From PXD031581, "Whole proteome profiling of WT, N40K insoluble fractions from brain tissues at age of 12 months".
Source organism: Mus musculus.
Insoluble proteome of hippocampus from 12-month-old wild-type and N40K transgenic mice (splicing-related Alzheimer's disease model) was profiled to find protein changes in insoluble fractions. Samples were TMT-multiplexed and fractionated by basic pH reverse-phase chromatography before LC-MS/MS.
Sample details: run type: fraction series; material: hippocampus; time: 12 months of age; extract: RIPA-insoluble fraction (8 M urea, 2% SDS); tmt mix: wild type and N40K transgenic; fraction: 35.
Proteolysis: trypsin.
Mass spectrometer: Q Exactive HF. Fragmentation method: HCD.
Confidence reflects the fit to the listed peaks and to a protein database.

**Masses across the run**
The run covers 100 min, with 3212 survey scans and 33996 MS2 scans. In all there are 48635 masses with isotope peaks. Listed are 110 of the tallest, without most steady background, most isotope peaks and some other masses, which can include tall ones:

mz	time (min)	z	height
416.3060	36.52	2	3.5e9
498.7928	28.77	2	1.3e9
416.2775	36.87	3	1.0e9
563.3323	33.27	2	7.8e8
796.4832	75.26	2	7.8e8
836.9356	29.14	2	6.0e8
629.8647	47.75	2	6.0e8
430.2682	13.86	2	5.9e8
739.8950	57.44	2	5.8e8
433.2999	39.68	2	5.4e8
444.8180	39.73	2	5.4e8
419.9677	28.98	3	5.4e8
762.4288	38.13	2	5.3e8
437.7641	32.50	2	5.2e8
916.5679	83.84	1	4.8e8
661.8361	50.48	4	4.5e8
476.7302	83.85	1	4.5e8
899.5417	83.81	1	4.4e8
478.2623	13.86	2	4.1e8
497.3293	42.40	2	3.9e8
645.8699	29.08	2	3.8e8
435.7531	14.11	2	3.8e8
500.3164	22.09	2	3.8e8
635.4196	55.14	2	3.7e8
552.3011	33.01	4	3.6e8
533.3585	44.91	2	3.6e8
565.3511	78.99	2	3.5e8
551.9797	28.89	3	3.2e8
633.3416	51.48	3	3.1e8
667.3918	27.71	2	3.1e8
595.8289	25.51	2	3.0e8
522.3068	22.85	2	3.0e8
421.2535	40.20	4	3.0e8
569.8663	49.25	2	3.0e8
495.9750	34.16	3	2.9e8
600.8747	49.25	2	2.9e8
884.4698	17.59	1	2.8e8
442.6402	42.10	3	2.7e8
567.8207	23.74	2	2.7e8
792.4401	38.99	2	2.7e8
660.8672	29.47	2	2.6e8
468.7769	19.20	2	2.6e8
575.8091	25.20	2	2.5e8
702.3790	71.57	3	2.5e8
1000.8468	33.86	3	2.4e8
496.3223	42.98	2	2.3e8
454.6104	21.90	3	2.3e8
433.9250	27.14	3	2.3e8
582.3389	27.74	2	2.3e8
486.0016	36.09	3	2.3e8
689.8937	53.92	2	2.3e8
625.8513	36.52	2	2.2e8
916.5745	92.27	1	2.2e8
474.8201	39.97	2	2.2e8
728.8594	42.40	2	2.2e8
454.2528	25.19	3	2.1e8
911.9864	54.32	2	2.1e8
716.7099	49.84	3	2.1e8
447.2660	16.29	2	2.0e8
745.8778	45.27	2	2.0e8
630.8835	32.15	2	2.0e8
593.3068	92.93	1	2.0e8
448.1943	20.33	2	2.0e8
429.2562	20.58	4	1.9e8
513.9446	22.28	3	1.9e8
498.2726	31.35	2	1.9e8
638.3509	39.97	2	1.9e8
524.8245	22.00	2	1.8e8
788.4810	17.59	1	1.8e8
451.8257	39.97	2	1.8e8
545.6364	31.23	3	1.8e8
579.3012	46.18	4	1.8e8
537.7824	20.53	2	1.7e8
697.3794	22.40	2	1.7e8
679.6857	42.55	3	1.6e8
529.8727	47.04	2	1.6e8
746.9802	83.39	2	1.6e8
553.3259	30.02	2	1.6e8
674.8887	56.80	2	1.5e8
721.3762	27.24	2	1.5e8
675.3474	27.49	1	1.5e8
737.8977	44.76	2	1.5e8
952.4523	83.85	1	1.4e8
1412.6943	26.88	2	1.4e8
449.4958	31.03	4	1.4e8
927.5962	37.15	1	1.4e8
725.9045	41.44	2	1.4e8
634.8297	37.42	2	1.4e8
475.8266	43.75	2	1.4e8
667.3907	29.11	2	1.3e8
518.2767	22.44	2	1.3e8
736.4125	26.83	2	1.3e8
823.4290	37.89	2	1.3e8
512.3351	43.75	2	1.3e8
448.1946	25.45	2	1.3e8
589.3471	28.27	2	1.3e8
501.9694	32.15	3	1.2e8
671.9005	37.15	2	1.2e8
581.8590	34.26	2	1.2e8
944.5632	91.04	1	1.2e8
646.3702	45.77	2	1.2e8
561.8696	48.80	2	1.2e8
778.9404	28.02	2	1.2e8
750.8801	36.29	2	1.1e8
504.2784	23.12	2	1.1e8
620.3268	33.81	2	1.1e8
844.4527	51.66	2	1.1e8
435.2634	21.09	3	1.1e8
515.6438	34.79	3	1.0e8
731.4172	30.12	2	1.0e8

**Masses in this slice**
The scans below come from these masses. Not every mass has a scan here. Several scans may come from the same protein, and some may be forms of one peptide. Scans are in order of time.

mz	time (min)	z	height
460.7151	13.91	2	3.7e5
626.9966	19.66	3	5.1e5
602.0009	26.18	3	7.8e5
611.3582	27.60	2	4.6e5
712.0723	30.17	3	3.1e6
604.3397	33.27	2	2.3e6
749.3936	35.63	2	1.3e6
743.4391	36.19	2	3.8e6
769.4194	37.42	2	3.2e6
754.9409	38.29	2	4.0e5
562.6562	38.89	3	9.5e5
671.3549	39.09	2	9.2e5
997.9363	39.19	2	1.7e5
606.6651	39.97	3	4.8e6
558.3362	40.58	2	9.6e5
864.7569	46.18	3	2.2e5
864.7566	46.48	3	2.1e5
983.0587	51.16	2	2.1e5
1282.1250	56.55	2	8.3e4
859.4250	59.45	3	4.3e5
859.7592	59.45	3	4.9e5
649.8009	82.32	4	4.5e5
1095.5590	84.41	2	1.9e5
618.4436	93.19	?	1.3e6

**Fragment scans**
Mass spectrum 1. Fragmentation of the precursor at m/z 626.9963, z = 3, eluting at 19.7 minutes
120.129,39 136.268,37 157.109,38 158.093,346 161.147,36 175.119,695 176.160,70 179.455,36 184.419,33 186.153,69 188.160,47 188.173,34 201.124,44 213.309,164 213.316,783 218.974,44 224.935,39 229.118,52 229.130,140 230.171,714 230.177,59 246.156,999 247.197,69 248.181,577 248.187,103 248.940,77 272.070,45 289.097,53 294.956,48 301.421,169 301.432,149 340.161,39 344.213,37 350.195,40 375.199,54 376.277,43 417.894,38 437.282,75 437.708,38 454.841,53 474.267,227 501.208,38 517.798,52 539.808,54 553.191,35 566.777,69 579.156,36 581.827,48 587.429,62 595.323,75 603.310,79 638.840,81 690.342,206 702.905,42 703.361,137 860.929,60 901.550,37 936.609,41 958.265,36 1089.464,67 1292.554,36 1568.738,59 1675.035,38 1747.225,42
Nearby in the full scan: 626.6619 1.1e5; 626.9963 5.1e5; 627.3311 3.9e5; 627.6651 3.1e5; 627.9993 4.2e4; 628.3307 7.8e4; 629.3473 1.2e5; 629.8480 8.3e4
Plausible peptides:
- [TMT6plex]-K[TMT6plex]GEQC[Carbamidomethyl]QSEVEAR (prob. 99%)
From: Ankyrin repeat domain-containing protein 26 (Ankrd26, Q811D2)
Fragment annotation:
157.109 y1-18
158.093 y1-17
175.119 y1
201.124 internal EV-28
229.118 internal EV
229.130 y2-17
230.171 intact tag
246.156 y2
289.097 internal QC[Carbamidomethyl]
375.199 y3
474.267 y4
587.429 b1
595.323 b6^2
603.310 y5
638.840 b7^2
690.342 y6
703.361 b8^2
901.550 b4
1089.464 y9-17
1292.554 y11

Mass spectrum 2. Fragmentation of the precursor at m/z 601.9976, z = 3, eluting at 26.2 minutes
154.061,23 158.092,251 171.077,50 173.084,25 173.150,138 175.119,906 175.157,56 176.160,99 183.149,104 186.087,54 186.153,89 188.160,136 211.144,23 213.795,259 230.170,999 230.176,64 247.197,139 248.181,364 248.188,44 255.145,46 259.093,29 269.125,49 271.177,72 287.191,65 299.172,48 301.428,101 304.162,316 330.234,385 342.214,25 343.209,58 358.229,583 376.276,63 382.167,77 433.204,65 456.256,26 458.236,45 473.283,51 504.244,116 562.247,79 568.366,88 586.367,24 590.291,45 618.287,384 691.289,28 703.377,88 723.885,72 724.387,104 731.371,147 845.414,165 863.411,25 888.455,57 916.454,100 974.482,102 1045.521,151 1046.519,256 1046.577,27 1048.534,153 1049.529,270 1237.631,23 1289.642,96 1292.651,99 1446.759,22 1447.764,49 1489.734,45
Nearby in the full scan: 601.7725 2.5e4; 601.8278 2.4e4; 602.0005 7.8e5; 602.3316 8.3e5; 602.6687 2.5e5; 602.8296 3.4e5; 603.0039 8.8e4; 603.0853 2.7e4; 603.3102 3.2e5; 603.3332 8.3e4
Plausible peptides:
- [TMT6plex]-QPLTSK[TMT6plex]EEEER (prob. 90%)
From: J domain-containing protein (Slc8a1, Q8BXB3)
Fragment annotation:
158.092 y1-17
175.119 y1
230.170 intact tag
304.162 y2
330.234 a1
358.229 b1
433.204 y3
562.247 y4
568.366 b3
691.289 y5
703.377 internal SK[TMT6plex]EE
723.885 y10^2
724.387 y10^2 isotope
1446.759 y10

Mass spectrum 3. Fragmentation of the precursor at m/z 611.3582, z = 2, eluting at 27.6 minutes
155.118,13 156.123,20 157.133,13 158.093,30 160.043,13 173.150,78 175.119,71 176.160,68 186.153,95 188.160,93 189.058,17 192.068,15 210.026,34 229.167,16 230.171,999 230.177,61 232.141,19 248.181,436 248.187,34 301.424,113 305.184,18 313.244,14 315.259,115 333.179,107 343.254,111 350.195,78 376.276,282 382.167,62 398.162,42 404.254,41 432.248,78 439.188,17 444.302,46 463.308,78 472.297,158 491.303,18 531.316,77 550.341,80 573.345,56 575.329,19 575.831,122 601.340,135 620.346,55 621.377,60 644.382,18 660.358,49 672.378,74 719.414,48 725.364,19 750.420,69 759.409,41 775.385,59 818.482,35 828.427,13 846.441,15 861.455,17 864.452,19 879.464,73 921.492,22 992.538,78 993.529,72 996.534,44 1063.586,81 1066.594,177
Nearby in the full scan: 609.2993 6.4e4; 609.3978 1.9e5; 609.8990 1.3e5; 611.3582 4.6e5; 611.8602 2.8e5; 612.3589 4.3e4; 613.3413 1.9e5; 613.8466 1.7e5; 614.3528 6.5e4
Plausible peptides:
- [TMT6plex]-LEEASSK[TMT6plex] (prob. 99%)
From: Ankyrin repeat domain-containing protein 26 (Ankrd26, Q811D2)
Fragment annotation:
230.171 intact tag
315.259 a1
343.254 b1
376.276 y1
444.302 a2
463.308 y2
472.297 b2
550.341 y3
573.345 a3
601.340 b3
621.377 y4
644.382 a4
672.378 b4
750.420 y5
759.409 b5
828.427 b6-18
846.441 b6
861.455 y6-18
879.464 y6

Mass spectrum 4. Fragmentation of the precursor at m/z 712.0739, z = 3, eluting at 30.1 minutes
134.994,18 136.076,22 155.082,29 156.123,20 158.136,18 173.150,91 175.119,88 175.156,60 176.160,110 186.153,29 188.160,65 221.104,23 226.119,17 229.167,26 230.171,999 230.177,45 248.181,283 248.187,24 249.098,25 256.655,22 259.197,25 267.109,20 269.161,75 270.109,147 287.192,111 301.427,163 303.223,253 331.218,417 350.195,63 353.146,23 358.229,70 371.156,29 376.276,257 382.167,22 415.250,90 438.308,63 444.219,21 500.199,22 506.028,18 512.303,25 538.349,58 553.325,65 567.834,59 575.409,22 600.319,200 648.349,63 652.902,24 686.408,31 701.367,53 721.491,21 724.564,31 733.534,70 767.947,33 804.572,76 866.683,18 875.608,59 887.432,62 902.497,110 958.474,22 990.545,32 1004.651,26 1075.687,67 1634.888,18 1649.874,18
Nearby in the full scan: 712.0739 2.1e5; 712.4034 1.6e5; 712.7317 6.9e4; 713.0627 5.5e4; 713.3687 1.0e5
Plausible peptides:
- [TMT6plex]-TPGDTEGATAEAAK[TMT6plex]K[TMT6plex] (prob. 99%)
From: Cortactin-binding protein 2 (Cttnbp2, B9EJA2)
Fragment annotation:
230.171 intact tag
270.109 internal PGD
303.223 a1
331.218 b1
371.156 internal PGDT
376.276 y1
438.308 y4^2
500.199 internal PGDTE
538.349 y6^2
600.319 b4
652.902 y9^2
701.367 b5
733.534 y2
767.947 y11^2
804.572 y3
875.608 y4
887.432 b7
902.497 y14^2
958.474 b8
1004.651 y5
1075.687 y6

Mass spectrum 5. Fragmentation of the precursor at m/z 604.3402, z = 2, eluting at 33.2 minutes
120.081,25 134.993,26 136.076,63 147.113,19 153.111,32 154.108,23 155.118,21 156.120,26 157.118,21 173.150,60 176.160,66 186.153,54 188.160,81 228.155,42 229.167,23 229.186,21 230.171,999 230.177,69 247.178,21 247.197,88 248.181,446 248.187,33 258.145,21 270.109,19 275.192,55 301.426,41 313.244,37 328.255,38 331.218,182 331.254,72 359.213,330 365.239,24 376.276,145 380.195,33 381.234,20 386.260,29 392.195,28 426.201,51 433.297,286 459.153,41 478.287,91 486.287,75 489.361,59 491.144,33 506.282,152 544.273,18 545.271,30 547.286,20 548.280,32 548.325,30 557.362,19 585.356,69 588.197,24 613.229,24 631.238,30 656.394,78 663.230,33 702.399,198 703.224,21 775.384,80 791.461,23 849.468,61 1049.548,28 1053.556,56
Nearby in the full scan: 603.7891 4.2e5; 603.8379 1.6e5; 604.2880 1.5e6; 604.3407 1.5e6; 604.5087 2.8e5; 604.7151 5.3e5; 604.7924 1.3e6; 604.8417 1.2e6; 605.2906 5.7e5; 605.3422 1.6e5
Plausible peptides:
- [TMT6plex]-EFPGDGK[TMT6plex] (prob. 98%)
From: Synemin (Synm, Q70IV5)
Fragment annotation:
120.081 immonium F
230.171 intact tag
270.109 internal PGD
331.218 a1
359.213 b1
376.276 y1
433.297 y2
478.287 a2
506.282 b2
548.325 y3
702.399 y5
775.384 b5
849.468 y6

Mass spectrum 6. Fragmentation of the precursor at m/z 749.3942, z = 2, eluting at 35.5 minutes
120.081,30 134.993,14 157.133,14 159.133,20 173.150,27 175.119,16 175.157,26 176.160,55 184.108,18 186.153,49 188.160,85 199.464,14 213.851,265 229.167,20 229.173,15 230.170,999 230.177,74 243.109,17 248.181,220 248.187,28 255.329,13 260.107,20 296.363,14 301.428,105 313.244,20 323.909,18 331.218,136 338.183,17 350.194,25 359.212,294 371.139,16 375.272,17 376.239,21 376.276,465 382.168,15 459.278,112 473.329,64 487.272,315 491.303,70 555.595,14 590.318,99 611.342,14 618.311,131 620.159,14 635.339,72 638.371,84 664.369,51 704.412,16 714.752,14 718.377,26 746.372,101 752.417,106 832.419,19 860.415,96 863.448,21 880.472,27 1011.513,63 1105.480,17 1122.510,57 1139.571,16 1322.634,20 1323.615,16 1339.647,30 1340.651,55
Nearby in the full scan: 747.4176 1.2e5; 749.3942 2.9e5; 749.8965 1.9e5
Plausible peptides:
- [TMT6plex]-EQMQNFDK[TMT6plex] (prob. 99%)
From: DENN domain-containing protein 5A (Dennd5a, Q6PAL8) (or a close relative)
Fragment annotation:
120.081 immonium F
230.170 intact tag
243.109 internal QN
260.107 internal QM
331.218 a1
359.212 b1
376.276 y1
459.278 a2
487.272 b2
491.303 y2
590.318 a3
618.311 b3
638.371 y3
718.377 a4
746.372 b4
752.417 y4
832.419 a5
860.415 b5
863.448 y5-17
880.472 y5
1011.513 y6
1105.480 b7-17
1122.510 b7
1139.571 y7

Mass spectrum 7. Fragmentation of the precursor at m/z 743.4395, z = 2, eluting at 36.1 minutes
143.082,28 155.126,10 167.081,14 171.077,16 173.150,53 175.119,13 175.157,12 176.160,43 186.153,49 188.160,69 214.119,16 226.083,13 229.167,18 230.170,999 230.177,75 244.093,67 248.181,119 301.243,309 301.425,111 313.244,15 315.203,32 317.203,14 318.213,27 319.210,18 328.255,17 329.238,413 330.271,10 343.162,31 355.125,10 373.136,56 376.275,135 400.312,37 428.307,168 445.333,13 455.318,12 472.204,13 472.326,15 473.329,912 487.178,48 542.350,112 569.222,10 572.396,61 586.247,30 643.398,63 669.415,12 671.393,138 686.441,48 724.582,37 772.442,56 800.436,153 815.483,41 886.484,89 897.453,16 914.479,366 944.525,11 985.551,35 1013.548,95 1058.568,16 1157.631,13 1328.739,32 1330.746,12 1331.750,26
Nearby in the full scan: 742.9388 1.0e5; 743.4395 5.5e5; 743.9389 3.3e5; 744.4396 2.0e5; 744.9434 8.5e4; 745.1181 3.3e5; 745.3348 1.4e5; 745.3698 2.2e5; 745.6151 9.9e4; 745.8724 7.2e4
Plausible peptides:
- [TMT6plex]-VVNEENVPK[TMT6plex] (prob. 99%)
From: Cortactin-binding protein 2 (Cttnbp2, B9EJA2)
Fragment annotation:
214.119 internal VN
226.083 internal NE-18
230.170 intact tag
244.093 internal NE
301.243 a1
329.238 b1
343.162 internal VNE
355.125 internal NEE-18
373.136 internal NEE
376.275 y1
400.312 a2
428.307 b2
455.318 y2-18
472.204 internal VNEE
473.329 y2
487.178 internal NEEN
542.350 b3
572.396 y3
643.398 a4
669.415 y4-17
671.393 b4
686.441 y4
772.442 a5
800.436 b5
815.483 y5
886.484 a6
897.453 b6-17
914.479 b6
944.525 y6
985.551 a7
1013.548 b7
1058.568 y7
1157.631 y8

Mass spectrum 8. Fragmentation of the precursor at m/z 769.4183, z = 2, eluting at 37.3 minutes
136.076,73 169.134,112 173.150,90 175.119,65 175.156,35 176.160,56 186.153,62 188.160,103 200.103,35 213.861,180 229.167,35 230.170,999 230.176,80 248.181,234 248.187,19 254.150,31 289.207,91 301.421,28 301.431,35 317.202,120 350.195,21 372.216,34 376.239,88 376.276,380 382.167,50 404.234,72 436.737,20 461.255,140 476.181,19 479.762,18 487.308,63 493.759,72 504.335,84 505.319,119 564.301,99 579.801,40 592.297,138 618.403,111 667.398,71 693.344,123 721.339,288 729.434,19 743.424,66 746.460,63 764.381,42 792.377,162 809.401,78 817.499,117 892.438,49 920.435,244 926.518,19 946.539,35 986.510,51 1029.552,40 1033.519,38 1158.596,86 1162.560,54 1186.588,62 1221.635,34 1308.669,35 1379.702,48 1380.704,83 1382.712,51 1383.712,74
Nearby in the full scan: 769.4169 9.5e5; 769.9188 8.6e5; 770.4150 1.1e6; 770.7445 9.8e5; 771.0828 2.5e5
Plausible peptides:
- [TMT6plex]-SSGMEAQLEK[TMT6plex] (prob. 99%)
From: Cortactin-binding protein 2 (Cttnbp2, B9EJA2)
Fragment annotation:
230.170 intact tag
289.207 a1
317.202 b1
376.239 a2
376.276 y1
404.234 b2
461.255 b3
487.308 y2-18
505.319 y2
564.301 a4
592.297 b4
618.403 y3
693.344 a5
721.339 b5
729.434 y4-17
746.460 y4
764.381 a6
792.377 b6
817.499 y5
892.438 a7
920.435 b7
946.539 y6
1033.519 b8
1162.560 b9
1221.635 y9

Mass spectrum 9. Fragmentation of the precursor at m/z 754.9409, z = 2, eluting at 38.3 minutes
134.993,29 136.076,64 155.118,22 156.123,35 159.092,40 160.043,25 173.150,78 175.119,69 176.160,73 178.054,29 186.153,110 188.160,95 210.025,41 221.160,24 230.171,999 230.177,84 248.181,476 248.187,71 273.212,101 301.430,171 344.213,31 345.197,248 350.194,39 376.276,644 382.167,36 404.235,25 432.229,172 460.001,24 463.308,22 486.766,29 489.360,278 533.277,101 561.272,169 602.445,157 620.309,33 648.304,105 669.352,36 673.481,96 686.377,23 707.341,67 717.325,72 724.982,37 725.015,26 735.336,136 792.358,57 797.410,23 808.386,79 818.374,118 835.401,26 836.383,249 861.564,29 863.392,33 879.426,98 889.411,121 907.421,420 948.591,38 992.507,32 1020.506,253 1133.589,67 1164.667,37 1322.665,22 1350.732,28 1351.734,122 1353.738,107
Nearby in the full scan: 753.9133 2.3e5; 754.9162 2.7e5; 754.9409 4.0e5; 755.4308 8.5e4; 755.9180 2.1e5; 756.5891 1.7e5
Plausible peptides:
- [TMT6plex]-DSESSTALIK[TMT6plex] (prob. 90%)
From: Ankyrin repeat domain-containing protein 26 (Ankrd26, Q811D2)
Fragment annotation:
230.171 intact tag
345.197 b1
376.276 y1
404.235 a2
432.229 b2
489.360 y2
533.277 a3
561.272 b3
602.445 y3
620.309 a4
648.304 b4
673.481 y4
707.341 a5
717.325 b5-18
735.336 b5
808.386 a6
818.374 b6-18
836.383 b6
861.564 y6
879.426 a7
889.411 b7-18
907.421 b7
948.591 y7
992.507 a8
1020.506 b8
1133.589 b9
1164.667 y9

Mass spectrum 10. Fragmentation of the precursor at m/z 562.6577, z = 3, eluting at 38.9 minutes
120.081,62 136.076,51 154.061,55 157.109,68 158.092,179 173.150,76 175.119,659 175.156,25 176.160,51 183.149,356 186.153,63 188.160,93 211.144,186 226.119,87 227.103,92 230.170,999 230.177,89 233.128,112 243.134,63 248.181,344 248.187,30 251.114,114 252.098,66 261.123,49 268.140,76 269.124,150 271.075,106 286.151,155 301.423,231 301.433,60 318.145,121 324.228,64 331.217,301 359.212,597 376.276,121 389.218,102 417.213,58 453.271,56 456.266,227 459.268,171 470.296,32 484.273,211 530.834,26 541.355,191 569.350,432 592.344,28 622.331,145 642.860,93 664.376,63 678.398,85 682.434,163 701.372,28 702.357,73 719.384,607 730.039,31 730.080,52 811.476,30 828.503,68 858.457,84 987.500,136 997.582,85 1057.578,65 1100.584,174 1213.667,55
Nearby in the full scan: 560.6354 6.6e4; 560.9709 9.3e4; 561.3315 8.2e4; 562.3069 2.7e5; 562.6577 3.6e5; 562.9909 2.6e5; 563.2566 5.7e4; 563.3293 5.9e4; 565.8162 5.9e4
Plausible peptides:
- [TMT6plex]-EPILERPYGVQR (prob. 99%)
From: Cytosolic carboxypeptidase 1 (Agtpbp1, Q641K1)
Fragment annotation:
136.076 immonium Y
157.109 y1-18
158.092 y1-17
175.119 y1
183.149 internal PI-28
211.144 internal PI
230.170 intact tag
233.128 internal PY-28
243.134 internal LE
261.123 internal PY
286.151 y2-17
318.145 internal PYG
324.228 internal PIL
331.217 a1
359.212 b1
417.213 internal PYGV
453.271 internal PILE
456.266 b2
459.268 y4
541.355 a3
569.350 b3
622.331 y5
642.860 b9^2
664.376 y11^2
682.434 b4
702.357 y6-17
719.384 y6
811.476 b5
858.457 y7-17
987.500 y8-17
1100.584 y9-17
1213.667 y10-17

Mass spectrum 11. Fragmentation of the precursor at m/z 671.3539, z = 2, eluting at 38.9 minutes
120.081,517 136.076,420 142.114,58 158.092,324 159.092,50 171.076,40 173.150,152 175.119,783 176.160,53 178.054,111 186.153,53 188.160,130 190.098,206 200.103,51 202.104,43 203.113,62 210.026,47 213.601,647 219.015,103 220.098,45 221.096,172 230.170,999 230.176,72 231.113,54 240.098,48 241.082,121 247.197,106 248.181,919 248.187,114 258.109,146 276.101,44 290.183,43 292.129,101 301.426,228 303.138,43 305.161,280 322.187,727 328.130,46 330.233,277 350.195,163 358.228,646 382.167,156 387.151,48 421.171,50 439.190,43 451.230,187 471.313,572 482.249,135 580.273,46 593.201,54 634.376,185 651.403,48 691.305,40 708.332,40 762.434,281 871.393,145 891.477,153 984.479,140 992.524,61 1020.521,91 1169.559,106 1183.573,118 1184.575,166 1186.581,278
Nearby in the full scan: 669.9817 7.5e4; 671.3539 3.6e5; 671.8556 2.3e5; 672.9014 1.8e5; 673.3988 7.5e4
Plausible peptides:
- [TMT6plex]-QLYQEEFR (prob. 99%)
From: Ankyrin repeat domain-containing protein 26 (Ankrd26, Q811D2)
Fragment annotation:
120.081 immonium F
136.076 immonium Y
158.092 y1-17
175.119 y1
230.170 intact tag
240.098 internal QE-18
258.109 internal QE
292.129 internal YQ
305.161 y2-17
322.187 y2
330.233 a1
358.228 b1
387.151 internal QEE
421.171 internal YQE
451.230 y3
471.313 b2
580.273 y4
634.376 b3
691.305 y5-17
708.332 y5
762.434 b4
871.393 y6
891.477 b5
984.479 y7
992.524 a6
1020.521 b6

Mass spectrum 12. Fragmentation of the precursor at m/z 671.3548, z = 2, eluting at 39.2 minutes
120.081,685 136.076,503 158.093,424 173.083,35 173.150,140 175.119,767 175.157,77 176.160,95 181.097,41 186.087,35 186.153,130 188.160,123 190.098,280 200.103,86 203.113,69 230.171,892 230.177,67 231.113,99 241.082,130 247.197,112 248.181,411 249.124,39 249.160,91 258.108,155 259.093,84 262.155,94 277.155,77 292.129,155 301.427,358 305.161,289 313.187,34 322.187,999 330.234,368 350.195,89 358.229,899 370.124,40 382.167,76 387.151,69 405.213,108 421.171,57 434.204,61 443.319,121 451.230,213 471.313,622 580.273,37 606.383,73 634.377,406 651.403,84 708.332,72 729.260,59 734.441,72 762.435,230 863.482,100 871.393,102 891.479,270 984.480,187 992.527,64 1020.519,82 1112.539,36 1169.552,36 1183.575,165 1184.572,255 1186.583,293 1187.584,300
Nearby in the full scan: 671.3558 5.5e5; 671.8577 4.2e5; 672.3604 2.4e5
Same precursor as scan 11 and at about the same time. The peaks in common include scan 11's b6, y1, y2, y3, y4, y5, y6 and y7.
Plausible peptides:
- [TMT6plex]-QLYQEEFR (prob. 99%)
From: Ankyrin repeat domain-containing protein 26 (Ankrd26, Q811D2)
Fragment annotation:
120.081 immonium F
136.076 immonium Y
158.093 y1-17
175.119 y1
230.171 intact tag
241.082 internal EE-18
249.160 internal LY-28
258.108 internal QE
259.093 internal EE
277.155 internal LY
292.129 internal YQ
305.161 y2-17
322.187 y2
330.234 a1
358.229 b1
387.151 internal QEE
405.213 internal LYQ
421.171 internal YQE
434.204 y3-17
443.319 a2
451.230 y3
471.313 b2
580.273 y4
606.383 a3
634.377 b3
708.332 y5
734.441 a4
762.435 b4
863.482 a5
871.393 y6
891.479 b5
984.480 y7
992.527 a6
1020.519 b6

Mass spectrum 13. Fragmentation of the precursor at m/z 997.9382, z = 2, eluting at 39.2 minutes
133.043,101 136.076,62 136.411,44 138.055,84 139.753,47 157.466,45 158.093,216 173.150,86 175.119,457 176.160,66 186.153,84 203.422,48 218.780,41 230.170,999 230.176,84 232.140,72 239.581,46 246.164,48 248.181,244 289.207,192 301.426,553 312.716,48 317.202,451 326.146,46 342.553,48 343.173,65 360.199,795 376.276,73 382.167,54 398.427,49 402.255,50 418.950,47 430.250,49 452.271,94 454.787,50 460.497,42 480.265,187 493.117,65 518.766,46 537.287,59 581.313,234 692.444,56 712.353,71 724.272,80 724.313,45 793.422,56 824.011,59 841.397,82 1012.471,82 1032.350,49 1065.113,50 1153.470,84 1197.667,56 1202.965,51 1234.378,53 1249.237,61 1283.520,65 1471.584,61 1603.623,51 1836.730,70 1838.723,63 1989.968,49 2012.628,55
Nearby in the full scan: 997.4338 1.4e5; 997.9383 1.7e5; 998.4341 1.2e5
Plausible peptides:
- [TMT6plex]-SYTMESTLC[Carbamidomethyl]GC[Carbamidomethyl]DQGR as its M+1 isotope (prob. 99%)
From: Cytosolic carboxypeptidase 1 (Agtpbp1, Q641K1)
Fragment annotation:
133.043 immonium C(cam)
136.076 immonium Y
158.093 y1-17
175.119 y1
230.170 intact tag
232.140 y2
289.207 a1
317.202 b1
343.173 y3-17
360.199 y3
452.271 a2
480.265 b2
493.117 internal C[Carbamidomethyl]GC[Carbamidomethyl]D
581.313 b3
712.353 b4
841.397 b5
1153.470 y10

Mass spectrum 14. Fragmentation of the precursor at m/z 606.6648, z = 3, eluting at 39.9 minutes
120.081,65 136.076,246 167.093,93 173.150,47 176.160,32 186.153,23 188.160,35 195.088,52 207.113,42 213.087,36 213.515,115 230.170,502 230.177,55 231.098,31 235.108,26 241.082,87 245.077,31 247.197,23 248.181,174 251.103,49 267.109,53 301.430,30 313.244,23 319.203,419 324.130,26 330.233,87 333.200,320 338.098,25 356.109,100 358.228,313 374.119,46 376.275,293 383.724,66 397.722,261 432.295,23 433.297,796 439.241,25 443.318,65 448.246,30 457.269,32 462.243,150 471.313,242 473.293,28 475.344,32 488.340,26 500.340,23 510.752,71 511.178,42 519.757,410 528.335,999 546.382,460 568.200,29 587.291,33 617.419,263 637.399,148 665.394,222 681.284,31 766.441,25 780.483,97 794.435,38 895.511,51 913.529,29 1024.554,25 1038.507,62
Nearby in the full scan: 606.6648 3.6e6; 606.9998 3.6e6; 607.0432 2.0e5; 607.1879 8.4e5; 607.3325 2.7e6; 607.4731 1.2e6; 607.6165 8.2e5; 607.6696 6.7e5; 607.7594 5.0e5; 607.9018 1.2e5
Plausible peptides:
- [TMT6plex]-QLGHEEDYALGK[TMT6plex] (prob. 99%)
From: Beta-adrenergic receptor kinase 1 (Grk2, Q99MK8)
Fragment annotation:
136.076 immonium Y
167.093 internal GH-28
195.088 internal GH
207.113 internal YA-28
230.170 intact tag
235.108 internal YA
245.077 internal ED
267.109 internal HE
324.130 internal GHE
330.233 a1
333.200 b4^2
356.109 internal EED-18
358.228 b1
374.119 internal EED
376.275 y1
397.722 b5^2
433.297 y2
443.318 a2
462.243 b6^2
471.313 b2
500.340 a3
510.752 b7-18^2
511.178 internal HEED
519.757 b7^2
528.335 b3
546.382 y3
617.419 y4
637.399 a4
665.394 b4
766.441 a5
780.483 y5
794.435 b5
895.511 y6
1024.554 y7
1038.507 b7

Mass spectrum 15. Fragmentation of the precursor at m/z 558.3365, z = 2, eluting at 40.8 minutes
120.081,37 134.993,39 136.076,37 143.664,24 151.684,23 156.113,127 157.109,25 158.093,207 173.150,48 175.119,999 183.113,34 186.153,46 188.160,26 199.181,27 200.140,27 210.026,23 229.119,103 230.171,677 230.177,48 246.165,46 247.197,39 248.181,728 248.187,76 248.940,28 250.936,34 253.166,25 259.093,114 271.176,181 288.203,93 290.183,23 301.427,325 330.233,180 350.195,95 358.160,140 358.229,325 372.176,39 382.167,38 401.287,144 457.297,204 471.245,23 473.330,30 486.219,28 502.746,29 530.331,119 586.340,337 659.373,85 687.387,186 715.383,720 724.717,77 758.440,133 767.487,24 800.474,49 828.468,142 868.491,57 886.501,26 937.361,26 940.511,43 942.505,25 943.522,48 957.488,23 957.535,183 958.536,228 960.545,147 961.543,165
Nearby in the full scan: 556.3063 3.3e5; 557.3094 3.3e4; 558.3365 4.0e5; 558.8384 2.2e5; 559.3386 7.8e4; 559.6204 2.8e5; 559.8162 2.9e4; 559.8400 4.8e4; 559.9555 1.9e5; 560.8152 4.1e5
Plausible peptides:
- [TMT6plex]-QVEEILR (prob. 99%)
From: Unconventional myosin-X (Myo10, F8VQB6)
Fragment annotation:
157.109 y1-18
158.093 y1-17
175.119 y1
229.119 internal VE
230.171 intact tag
259.093 internal EE
271.176 y2-17
288.203 y2
330.233 a1
358.160 internal VEE
358.229 b1
372.176 internal EEI
401.287 y3
457.297 b2
471.245 internal VEEI
530.331 y4
586.340 b3
659.373 y5
687.387 a4
715.383 b4
758.440 y6
800.474 a5
828.468 b5

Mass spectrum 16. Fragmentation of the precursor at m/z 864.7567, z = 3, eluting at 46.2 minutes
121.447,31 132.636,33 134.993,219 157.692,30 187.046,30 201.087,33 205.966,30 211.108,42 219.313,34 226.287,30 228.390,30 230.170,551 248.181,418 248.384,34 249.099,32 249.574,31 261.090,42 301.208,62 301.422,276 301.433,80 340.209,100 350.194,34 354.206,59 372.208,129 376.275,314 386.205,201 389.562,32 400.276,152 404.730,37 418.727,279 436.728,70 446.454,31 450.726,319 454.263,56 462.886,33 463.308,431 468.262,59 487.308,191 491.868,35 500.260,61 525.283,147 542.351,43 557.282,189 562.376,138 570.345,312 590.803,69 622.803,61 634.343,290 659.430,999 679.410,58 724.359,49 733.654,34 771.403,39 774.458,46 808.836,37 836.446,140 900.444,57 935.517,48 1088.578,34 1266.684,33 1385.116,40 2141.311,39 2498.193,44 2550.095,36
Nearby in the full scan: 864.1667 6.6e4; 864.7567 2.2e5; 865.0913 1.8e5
Plausible peptides:
- [TMT6plex]-AVSM[Oxidation]HEVNMEMAENDPVSK[TMT6plex] (prob. 99%)
From: J domain-containing protein (Slc8a1, Q8BXB3)
Fragment annotation:
201.087 internal AE
230.170 intact tag
261.090 internal ME
301.208 b1
376.275 y1
386.205 b5^2
400.276 b2
450.726 b6^2
463.308 y2
487.308 b3
500.260 b7^2
557.282 b8^2
562.376 y3
570.345 b4-64
622.803 b9^2
634.343 b4
659.430 y4
771.403 b5
774.458 y5
836.446 b6-64
900.444 b6
935.517 b7-64
1088.578 y8

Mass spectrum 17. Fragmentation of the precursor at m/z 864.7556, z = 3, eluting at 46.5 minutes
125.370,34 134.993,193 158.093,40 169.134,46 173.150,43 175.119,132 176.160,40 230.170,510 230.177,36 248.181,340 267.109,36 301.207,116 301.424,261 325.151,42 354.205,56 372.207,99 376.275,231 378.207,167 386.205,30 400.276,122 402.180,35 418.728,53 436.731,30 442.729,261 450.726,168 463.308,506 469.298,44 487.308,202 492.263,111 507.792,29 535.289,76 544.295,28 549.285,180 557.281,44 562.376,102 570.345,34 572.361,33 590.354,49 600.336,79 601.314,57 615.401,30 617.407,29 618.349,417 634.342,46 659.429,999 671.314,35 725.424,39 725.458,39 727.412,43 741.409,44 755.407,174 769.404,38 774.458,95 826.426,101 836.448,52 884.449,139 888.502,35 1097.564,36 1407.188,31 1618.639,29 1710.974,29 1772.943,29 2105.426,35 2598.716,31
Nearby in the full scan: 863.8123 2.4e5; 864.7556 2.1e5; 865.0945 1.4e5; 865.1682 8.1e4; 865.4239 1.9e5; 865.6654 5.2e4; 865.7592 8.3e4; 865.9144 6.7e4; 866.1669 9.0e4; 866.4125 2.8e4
Same precursor as scan 16 and at about the same time. A modification may sit on another residue here, which would move the fragments between the two sites. Shared peaks include that scan's b1, b2, b3, y1, y2, y3, y4 and y5.
Plausible peptides:
- [TMT6plex]-AVSMHEVNMEM[Oxidation]AENDPVSK[TMT6plex] (prob. 55%)
- [TMT6plex]-AVSMHEVNM[Oxidation]EMAENDPVSK[TMT6plex] (prob. 45%)
From: J domain-containing protein (Slc8a1, Q8BXB3)
Fragment annotation under the best match:
230.170 intact tag
267.109 internal HE
301.207 b1
376.275 y1
378.207 b5^2
400.276 b2
442.729 b6^2
463.308 y2
469.298 b3-18
487.308 b3
492.263 b7^2
549.285 b8^2
562.376 y3
590.354 a4
600.336 b4-18
618.349 b4
659.429 y4
727.412 a5
755.407 b5
774.458 y5
884.449 b6
888.502 y6
1097.564 b8

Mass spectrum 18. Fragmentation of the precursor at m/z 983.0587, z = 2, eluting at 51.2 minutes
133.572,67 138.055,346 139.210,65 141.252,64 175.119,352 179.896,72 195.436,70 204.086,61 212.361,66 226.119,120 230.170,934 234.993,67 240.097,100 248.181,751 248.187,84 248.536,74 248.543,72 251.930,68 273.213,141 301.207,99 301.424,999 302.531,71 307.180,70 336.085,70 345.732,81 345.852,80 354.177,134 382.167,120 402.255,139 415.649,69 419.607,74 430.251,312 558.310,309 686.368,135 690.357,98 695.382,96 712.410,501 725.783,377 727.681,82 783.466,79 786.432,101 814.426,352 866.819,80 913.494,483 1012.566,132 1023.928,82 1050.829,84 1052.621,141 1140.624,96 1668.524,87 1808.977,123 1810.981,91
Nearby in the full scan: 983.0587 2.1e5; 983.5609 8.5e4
Plausible peptides:
- [TMT6plex]-AEQQQVVQIPQQALR (prob. 99%)
From: Transcription factor Sp2 (Sp2, Q9D2H6)
Fragment annotation:
175.119 y1
230.170 intact tag
273.213 a1
301.207 b1
354.177 internal PQQ
402.255 a2
430.251 b2
558.310 b3
686.368 b4
695.382 y6-17
712.410 y6
786.432 a5
814.426 b5
913.494 b6
1012.566 b7
1052.621 y9
1140.624 b8

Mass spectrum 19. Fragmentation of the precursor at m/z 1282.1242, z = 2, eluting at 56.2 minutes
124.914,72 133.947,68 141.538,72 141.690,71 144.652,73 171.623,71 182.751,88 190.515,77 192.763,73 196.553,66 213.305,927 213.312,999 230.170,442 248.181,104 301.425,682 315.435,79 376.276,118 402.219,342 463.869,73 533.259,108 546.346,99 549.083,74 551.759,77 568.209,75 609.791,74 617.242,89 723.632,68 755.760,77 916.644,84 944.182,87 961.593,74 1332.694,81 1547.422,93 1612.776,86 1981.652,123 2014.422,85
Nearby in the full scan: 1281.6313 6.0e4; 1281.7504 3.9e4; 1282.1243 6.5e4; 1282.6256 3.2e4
Plausible peptides: unassigned

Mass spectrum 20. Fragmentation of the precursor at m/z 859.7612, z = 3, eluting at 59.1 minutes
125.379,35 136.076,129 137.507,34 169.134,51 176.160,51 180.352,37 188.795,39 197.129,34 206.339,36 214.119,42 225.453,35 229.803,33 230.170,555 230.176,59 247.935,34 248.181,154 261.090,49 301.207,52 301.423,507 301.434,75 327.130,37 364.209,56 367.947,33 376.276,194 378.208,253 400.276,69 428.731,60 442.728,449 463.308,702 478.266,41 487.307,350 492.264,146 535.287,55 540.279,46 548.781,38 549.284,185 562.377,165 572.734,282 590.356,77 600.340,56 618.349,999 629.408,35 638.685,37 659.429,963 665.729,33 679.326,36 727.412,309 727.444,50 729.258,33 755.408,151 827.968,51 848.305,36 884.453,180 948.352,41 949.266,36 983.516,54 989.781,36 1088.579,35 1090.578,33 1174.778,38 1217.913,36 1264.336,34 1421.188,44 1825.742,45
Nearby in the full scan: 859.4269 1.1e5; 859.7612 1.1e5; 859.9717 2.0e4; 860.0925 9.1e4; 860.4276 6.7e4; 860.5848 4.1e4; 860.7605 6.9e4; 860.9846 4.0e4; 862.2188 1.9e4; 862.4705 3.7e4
Plausible peptides:
- [TMT6plex]-AVSMHEVNMEMAENDPVSK[TMT6plex] as its M+1 isotope (prob. 99%)
From: J domain-containing protein (Slc8a1, Q8BXB3)
Fragment annotation:
169.134 internal PV-28
197.129 internal PV
214.119 internal VN
230.170 intact tag
261.090 internal ME
301.207 b1
327.130 internal NDP
376.276 y1
378.208 b5^2
400.276 b2
442.728 b6^2
463.308 y2
487.307 b3
492.264 b7^2
540.279 b8-18^2
549.284 b8^2
562.377 y3
590.356 a4
600.340 b4-18
618.349 b4
659.429 y4
679.326 b10^2
727.412 a5
755.408 b5
884.453 b6
983.516 b7
1088.579 y8

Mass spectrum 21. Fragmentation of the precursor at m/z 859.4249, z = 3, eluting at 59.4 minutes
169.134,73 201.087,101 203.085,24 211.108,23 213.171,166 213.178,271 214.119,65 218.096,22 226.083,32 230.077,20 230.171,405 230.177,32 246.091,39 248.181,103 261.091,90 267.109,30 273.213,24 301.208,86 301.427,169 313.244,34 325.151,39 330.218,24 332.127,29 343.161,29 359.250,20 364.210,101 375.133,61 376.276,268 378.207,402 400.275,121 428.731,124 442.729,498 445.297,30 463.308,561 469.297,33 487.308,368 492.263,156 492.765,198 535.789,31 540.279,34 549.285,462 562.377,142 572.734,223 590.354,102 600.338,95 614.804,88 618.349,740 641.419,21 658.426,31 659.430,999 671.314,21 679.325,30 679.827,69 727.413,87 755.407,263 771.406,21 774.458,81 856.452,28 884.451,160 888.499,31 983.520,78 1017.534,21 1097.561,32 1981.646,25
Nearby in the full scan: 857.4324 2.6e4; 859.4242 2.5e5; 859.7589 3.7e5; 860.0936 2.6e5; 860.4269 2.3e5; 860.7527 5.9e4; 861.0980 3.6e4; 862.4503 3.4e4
Compared with scan 16, this peptide measures about 16.00 Da lighter. Shared peaks include that scan's b1, b2, b3, y1, y2, y3, y4 and y5. Moved by the same mass, divided by the ion's charge: scan 16's b4 to 618.349, b5 to 755.407, b5^2 to 378.207, b6 to 884.451, b6^2 to 442.729.
Plausible peptides:
- [TMT6plex]-AVSMHEVNMEMAENDPVSK[TMT6plex] (prob. 99%)
From: J domain-containing protein (Slc8a1, Q8BXB3)
Fragment annotation:
201.087 internal AE
203.085 internal MA
214.119 internal VN
218.096 internal NM-28
230.077 internal ND
230.171 intact tag
246.091 internal NM
261.091 internal ME
267.109 internal HE
273.213 a1
301.208 b1
325.151 internal EVN-18
330.218 y4^2
332.127 internal EMA
343.161 internal EVN
359.250 y1-17
375.133 internal NME
376.276 y1
378.207 b5^2
400.275 b2
442.729 b6^2
445.297 y2-18
463.308 y2
469.297 b3-18
487.308 b3
492.263 b7^2
535.789 y8-18^2
540.279 b8-18^2
549.285 b8^2
562.377 y3
590.354 a4
600.338 b4-18
614.804 b9^2
618.349 b4
641.419 y4-18
659.430 y4
679.325 b10^2
727.413 a5
755.407 b5
774.458 y5
856.452 a6
884.451 b6
888.499 y6
983.520 b7
1017.534 y7
1097.561 b8

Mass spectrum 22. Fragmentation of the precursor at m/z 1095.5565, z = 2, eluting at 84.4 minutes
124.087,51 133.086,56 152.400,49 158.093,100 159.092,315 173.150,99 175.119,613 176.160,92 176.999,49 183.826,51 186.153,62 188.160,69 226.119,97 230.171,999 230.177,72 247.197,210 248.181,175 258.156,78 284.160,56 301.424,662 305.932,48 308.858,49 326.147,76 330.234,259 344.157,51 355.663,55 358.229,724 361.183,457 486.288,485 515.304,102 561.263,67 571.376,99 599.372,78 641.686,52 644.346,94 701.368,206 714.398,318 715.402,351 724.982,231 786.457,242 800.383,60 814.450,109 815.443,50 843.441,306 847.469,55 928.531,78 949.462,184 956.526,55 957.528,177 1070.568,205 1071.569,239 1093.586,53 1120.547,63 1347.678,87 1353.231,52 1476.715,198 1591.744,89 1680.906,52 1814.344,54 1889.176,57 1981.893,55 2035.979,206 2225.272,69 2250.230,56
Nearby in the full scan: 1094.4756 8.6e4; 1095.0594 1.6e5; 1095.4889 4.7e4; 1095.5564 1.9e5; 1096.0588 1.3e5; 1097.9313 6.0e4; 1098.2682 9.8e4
Plausible peptides:
- [TMT6plex]-QQLDELNWSTALAEGER as its M+1 isotope (prob. 40%)
- [TMT6plex]-QQLDELN[Deamidated]WSTALAEGER (prob. 5%)
From: Synemin (Synm, Q70IV5), if the peptide is right
Fragment annotation under the best match:
158.093 y1-17
159.092 immonium W
175.119 y1
230.171 intact tag
330.234 a1
344.157 y3-17
358.229 b1
361.183 y3
486.288 b2
561.263 y5
571.376 a3
599.372 b3
714.398 b4
715.402 b4 isotope
815.443 a5
843.441 b5
928.531 a6
956.526 b6
957.528 b6 isotope
1070.568 b7
1071.569 b7 isotope

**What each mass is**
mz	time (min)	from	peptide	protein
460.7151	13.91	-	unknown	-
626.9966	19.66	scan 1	[TMT6plex]-K[TMT6plex]GEQC[Carbamidomethyl]QSEVEAR	Ankrd26
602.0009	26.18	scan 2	[TMT6plex]-QPLTSK[TMT6plex]EEEER	Slc8a1
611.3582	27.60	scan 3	[TMT6plex]-LEEASSK[TMT6plex]	Ankrd26
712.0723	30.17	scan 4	[TMT6plex]-TPGDTEGATAEAAK[TMT6plex]K[TMT6plex]	Cttnbp2
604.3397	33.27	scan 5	[TMT6plex]-EFPGDGK[TMT6plex]	Synm
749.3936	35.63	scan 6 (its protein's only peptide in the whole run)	[TMT6plex]-EQMQNFDK[TMT6plex]	Dennd5a (or a close relative) (rests on one peptide)
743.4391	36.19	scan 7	[TMT6plex]-VVNEENVPK[TMT6plex]	Cttnbp2
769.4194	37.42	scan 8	[TMT6plex]-SSGMEAQLEK[TMT6plex]	Cttnbp2
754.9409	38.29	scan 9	[TMT6plex]-DSESSTALIK[TMT6plex]	Ankrd26
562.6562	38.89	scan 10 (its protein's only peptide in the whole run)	[TMT6plex]-EPILERPYGVQR	Agtpbp1 (rests on one peptide)
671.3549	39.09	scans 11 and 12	[TMT6plex]-QLYQEEFR	Ankrd26
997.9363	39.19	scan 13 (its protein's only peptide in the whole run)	[TMT6plex]-SYTMESTLC[Carbamidomethyl]GC[Carbamidomethyl]DQGR as its M+1 isotope	Agtpbp1 (rests on one peptide)
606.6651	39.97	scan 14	[TMT6plex]-QLGHEEDYALGK[TMT6plex]	Grk2
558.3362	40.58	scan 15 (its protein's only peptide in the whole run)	[TMT6plex]-QVEEILR	Myo10 (rests on one peptide)
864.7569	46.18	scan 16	[TMT6plex]-AVSM[Oxidation]HEVNMEMAENDPVSK[TMT6plex]	Slc8a1
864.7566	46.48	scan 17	[TMT6plex]-AVSMHEVNMEM[Oxidation]AENDPVSK[TMT6plex] (site uncertain)	Slc8a1
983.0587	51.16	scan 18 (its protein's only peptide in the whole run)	[TMT6plex]-AEQQQVVQIPQQALR	Sp2 (rests on one peptide)
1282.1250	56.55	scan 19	unknown	-
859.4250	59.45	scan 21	[TMT6plex]-AVSMHEVNMEMAENDPVSK[TMT6plex]	Slc8a1
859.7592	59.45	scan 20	[TMT6plex]-AVSMHEVNMEMAENDPVSK[TMT6plex] as its M+1 isotope	Slc8a1
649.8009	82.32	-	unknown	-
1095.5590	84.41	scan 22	[TMT6plex]-QQLDELNWSTALAEGER as its M+1 isotope (only a guess)	Synm, if the peptide is right
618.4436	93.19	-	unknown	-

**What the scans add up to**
- Scans 1, 3, 9, 11 and 12: 4 peptides of Ankyrin repeat domain-containing protein 26 (Ankrd26, Q811D2). These scans cover residues 111-120, 791-802, 1429-1436 and 1452-1458 of its 1581 residues.
- Scans 2, 16, 17, 20 and 21: 2 peptides of J domain-containing protein (Slc8a1, Q8BXB3). These scans cover residues 279-297 and 540-550 of its 706 residues.
- Scans 4, 7 and 8: 3 peptides of Cortactin-binding protein 2 (Cttnbp2, B9EJA2). These scans cover residues 15-29, 219-228 and 587-595 of its 1648 residues.
- Scans 10 and 13: 2 peptides of Cytosolic carboxypeptidase 1 (Agtpbp1, Q641K1). These scans cover residues 653-664 and 1090-1104 of its 1218 residues.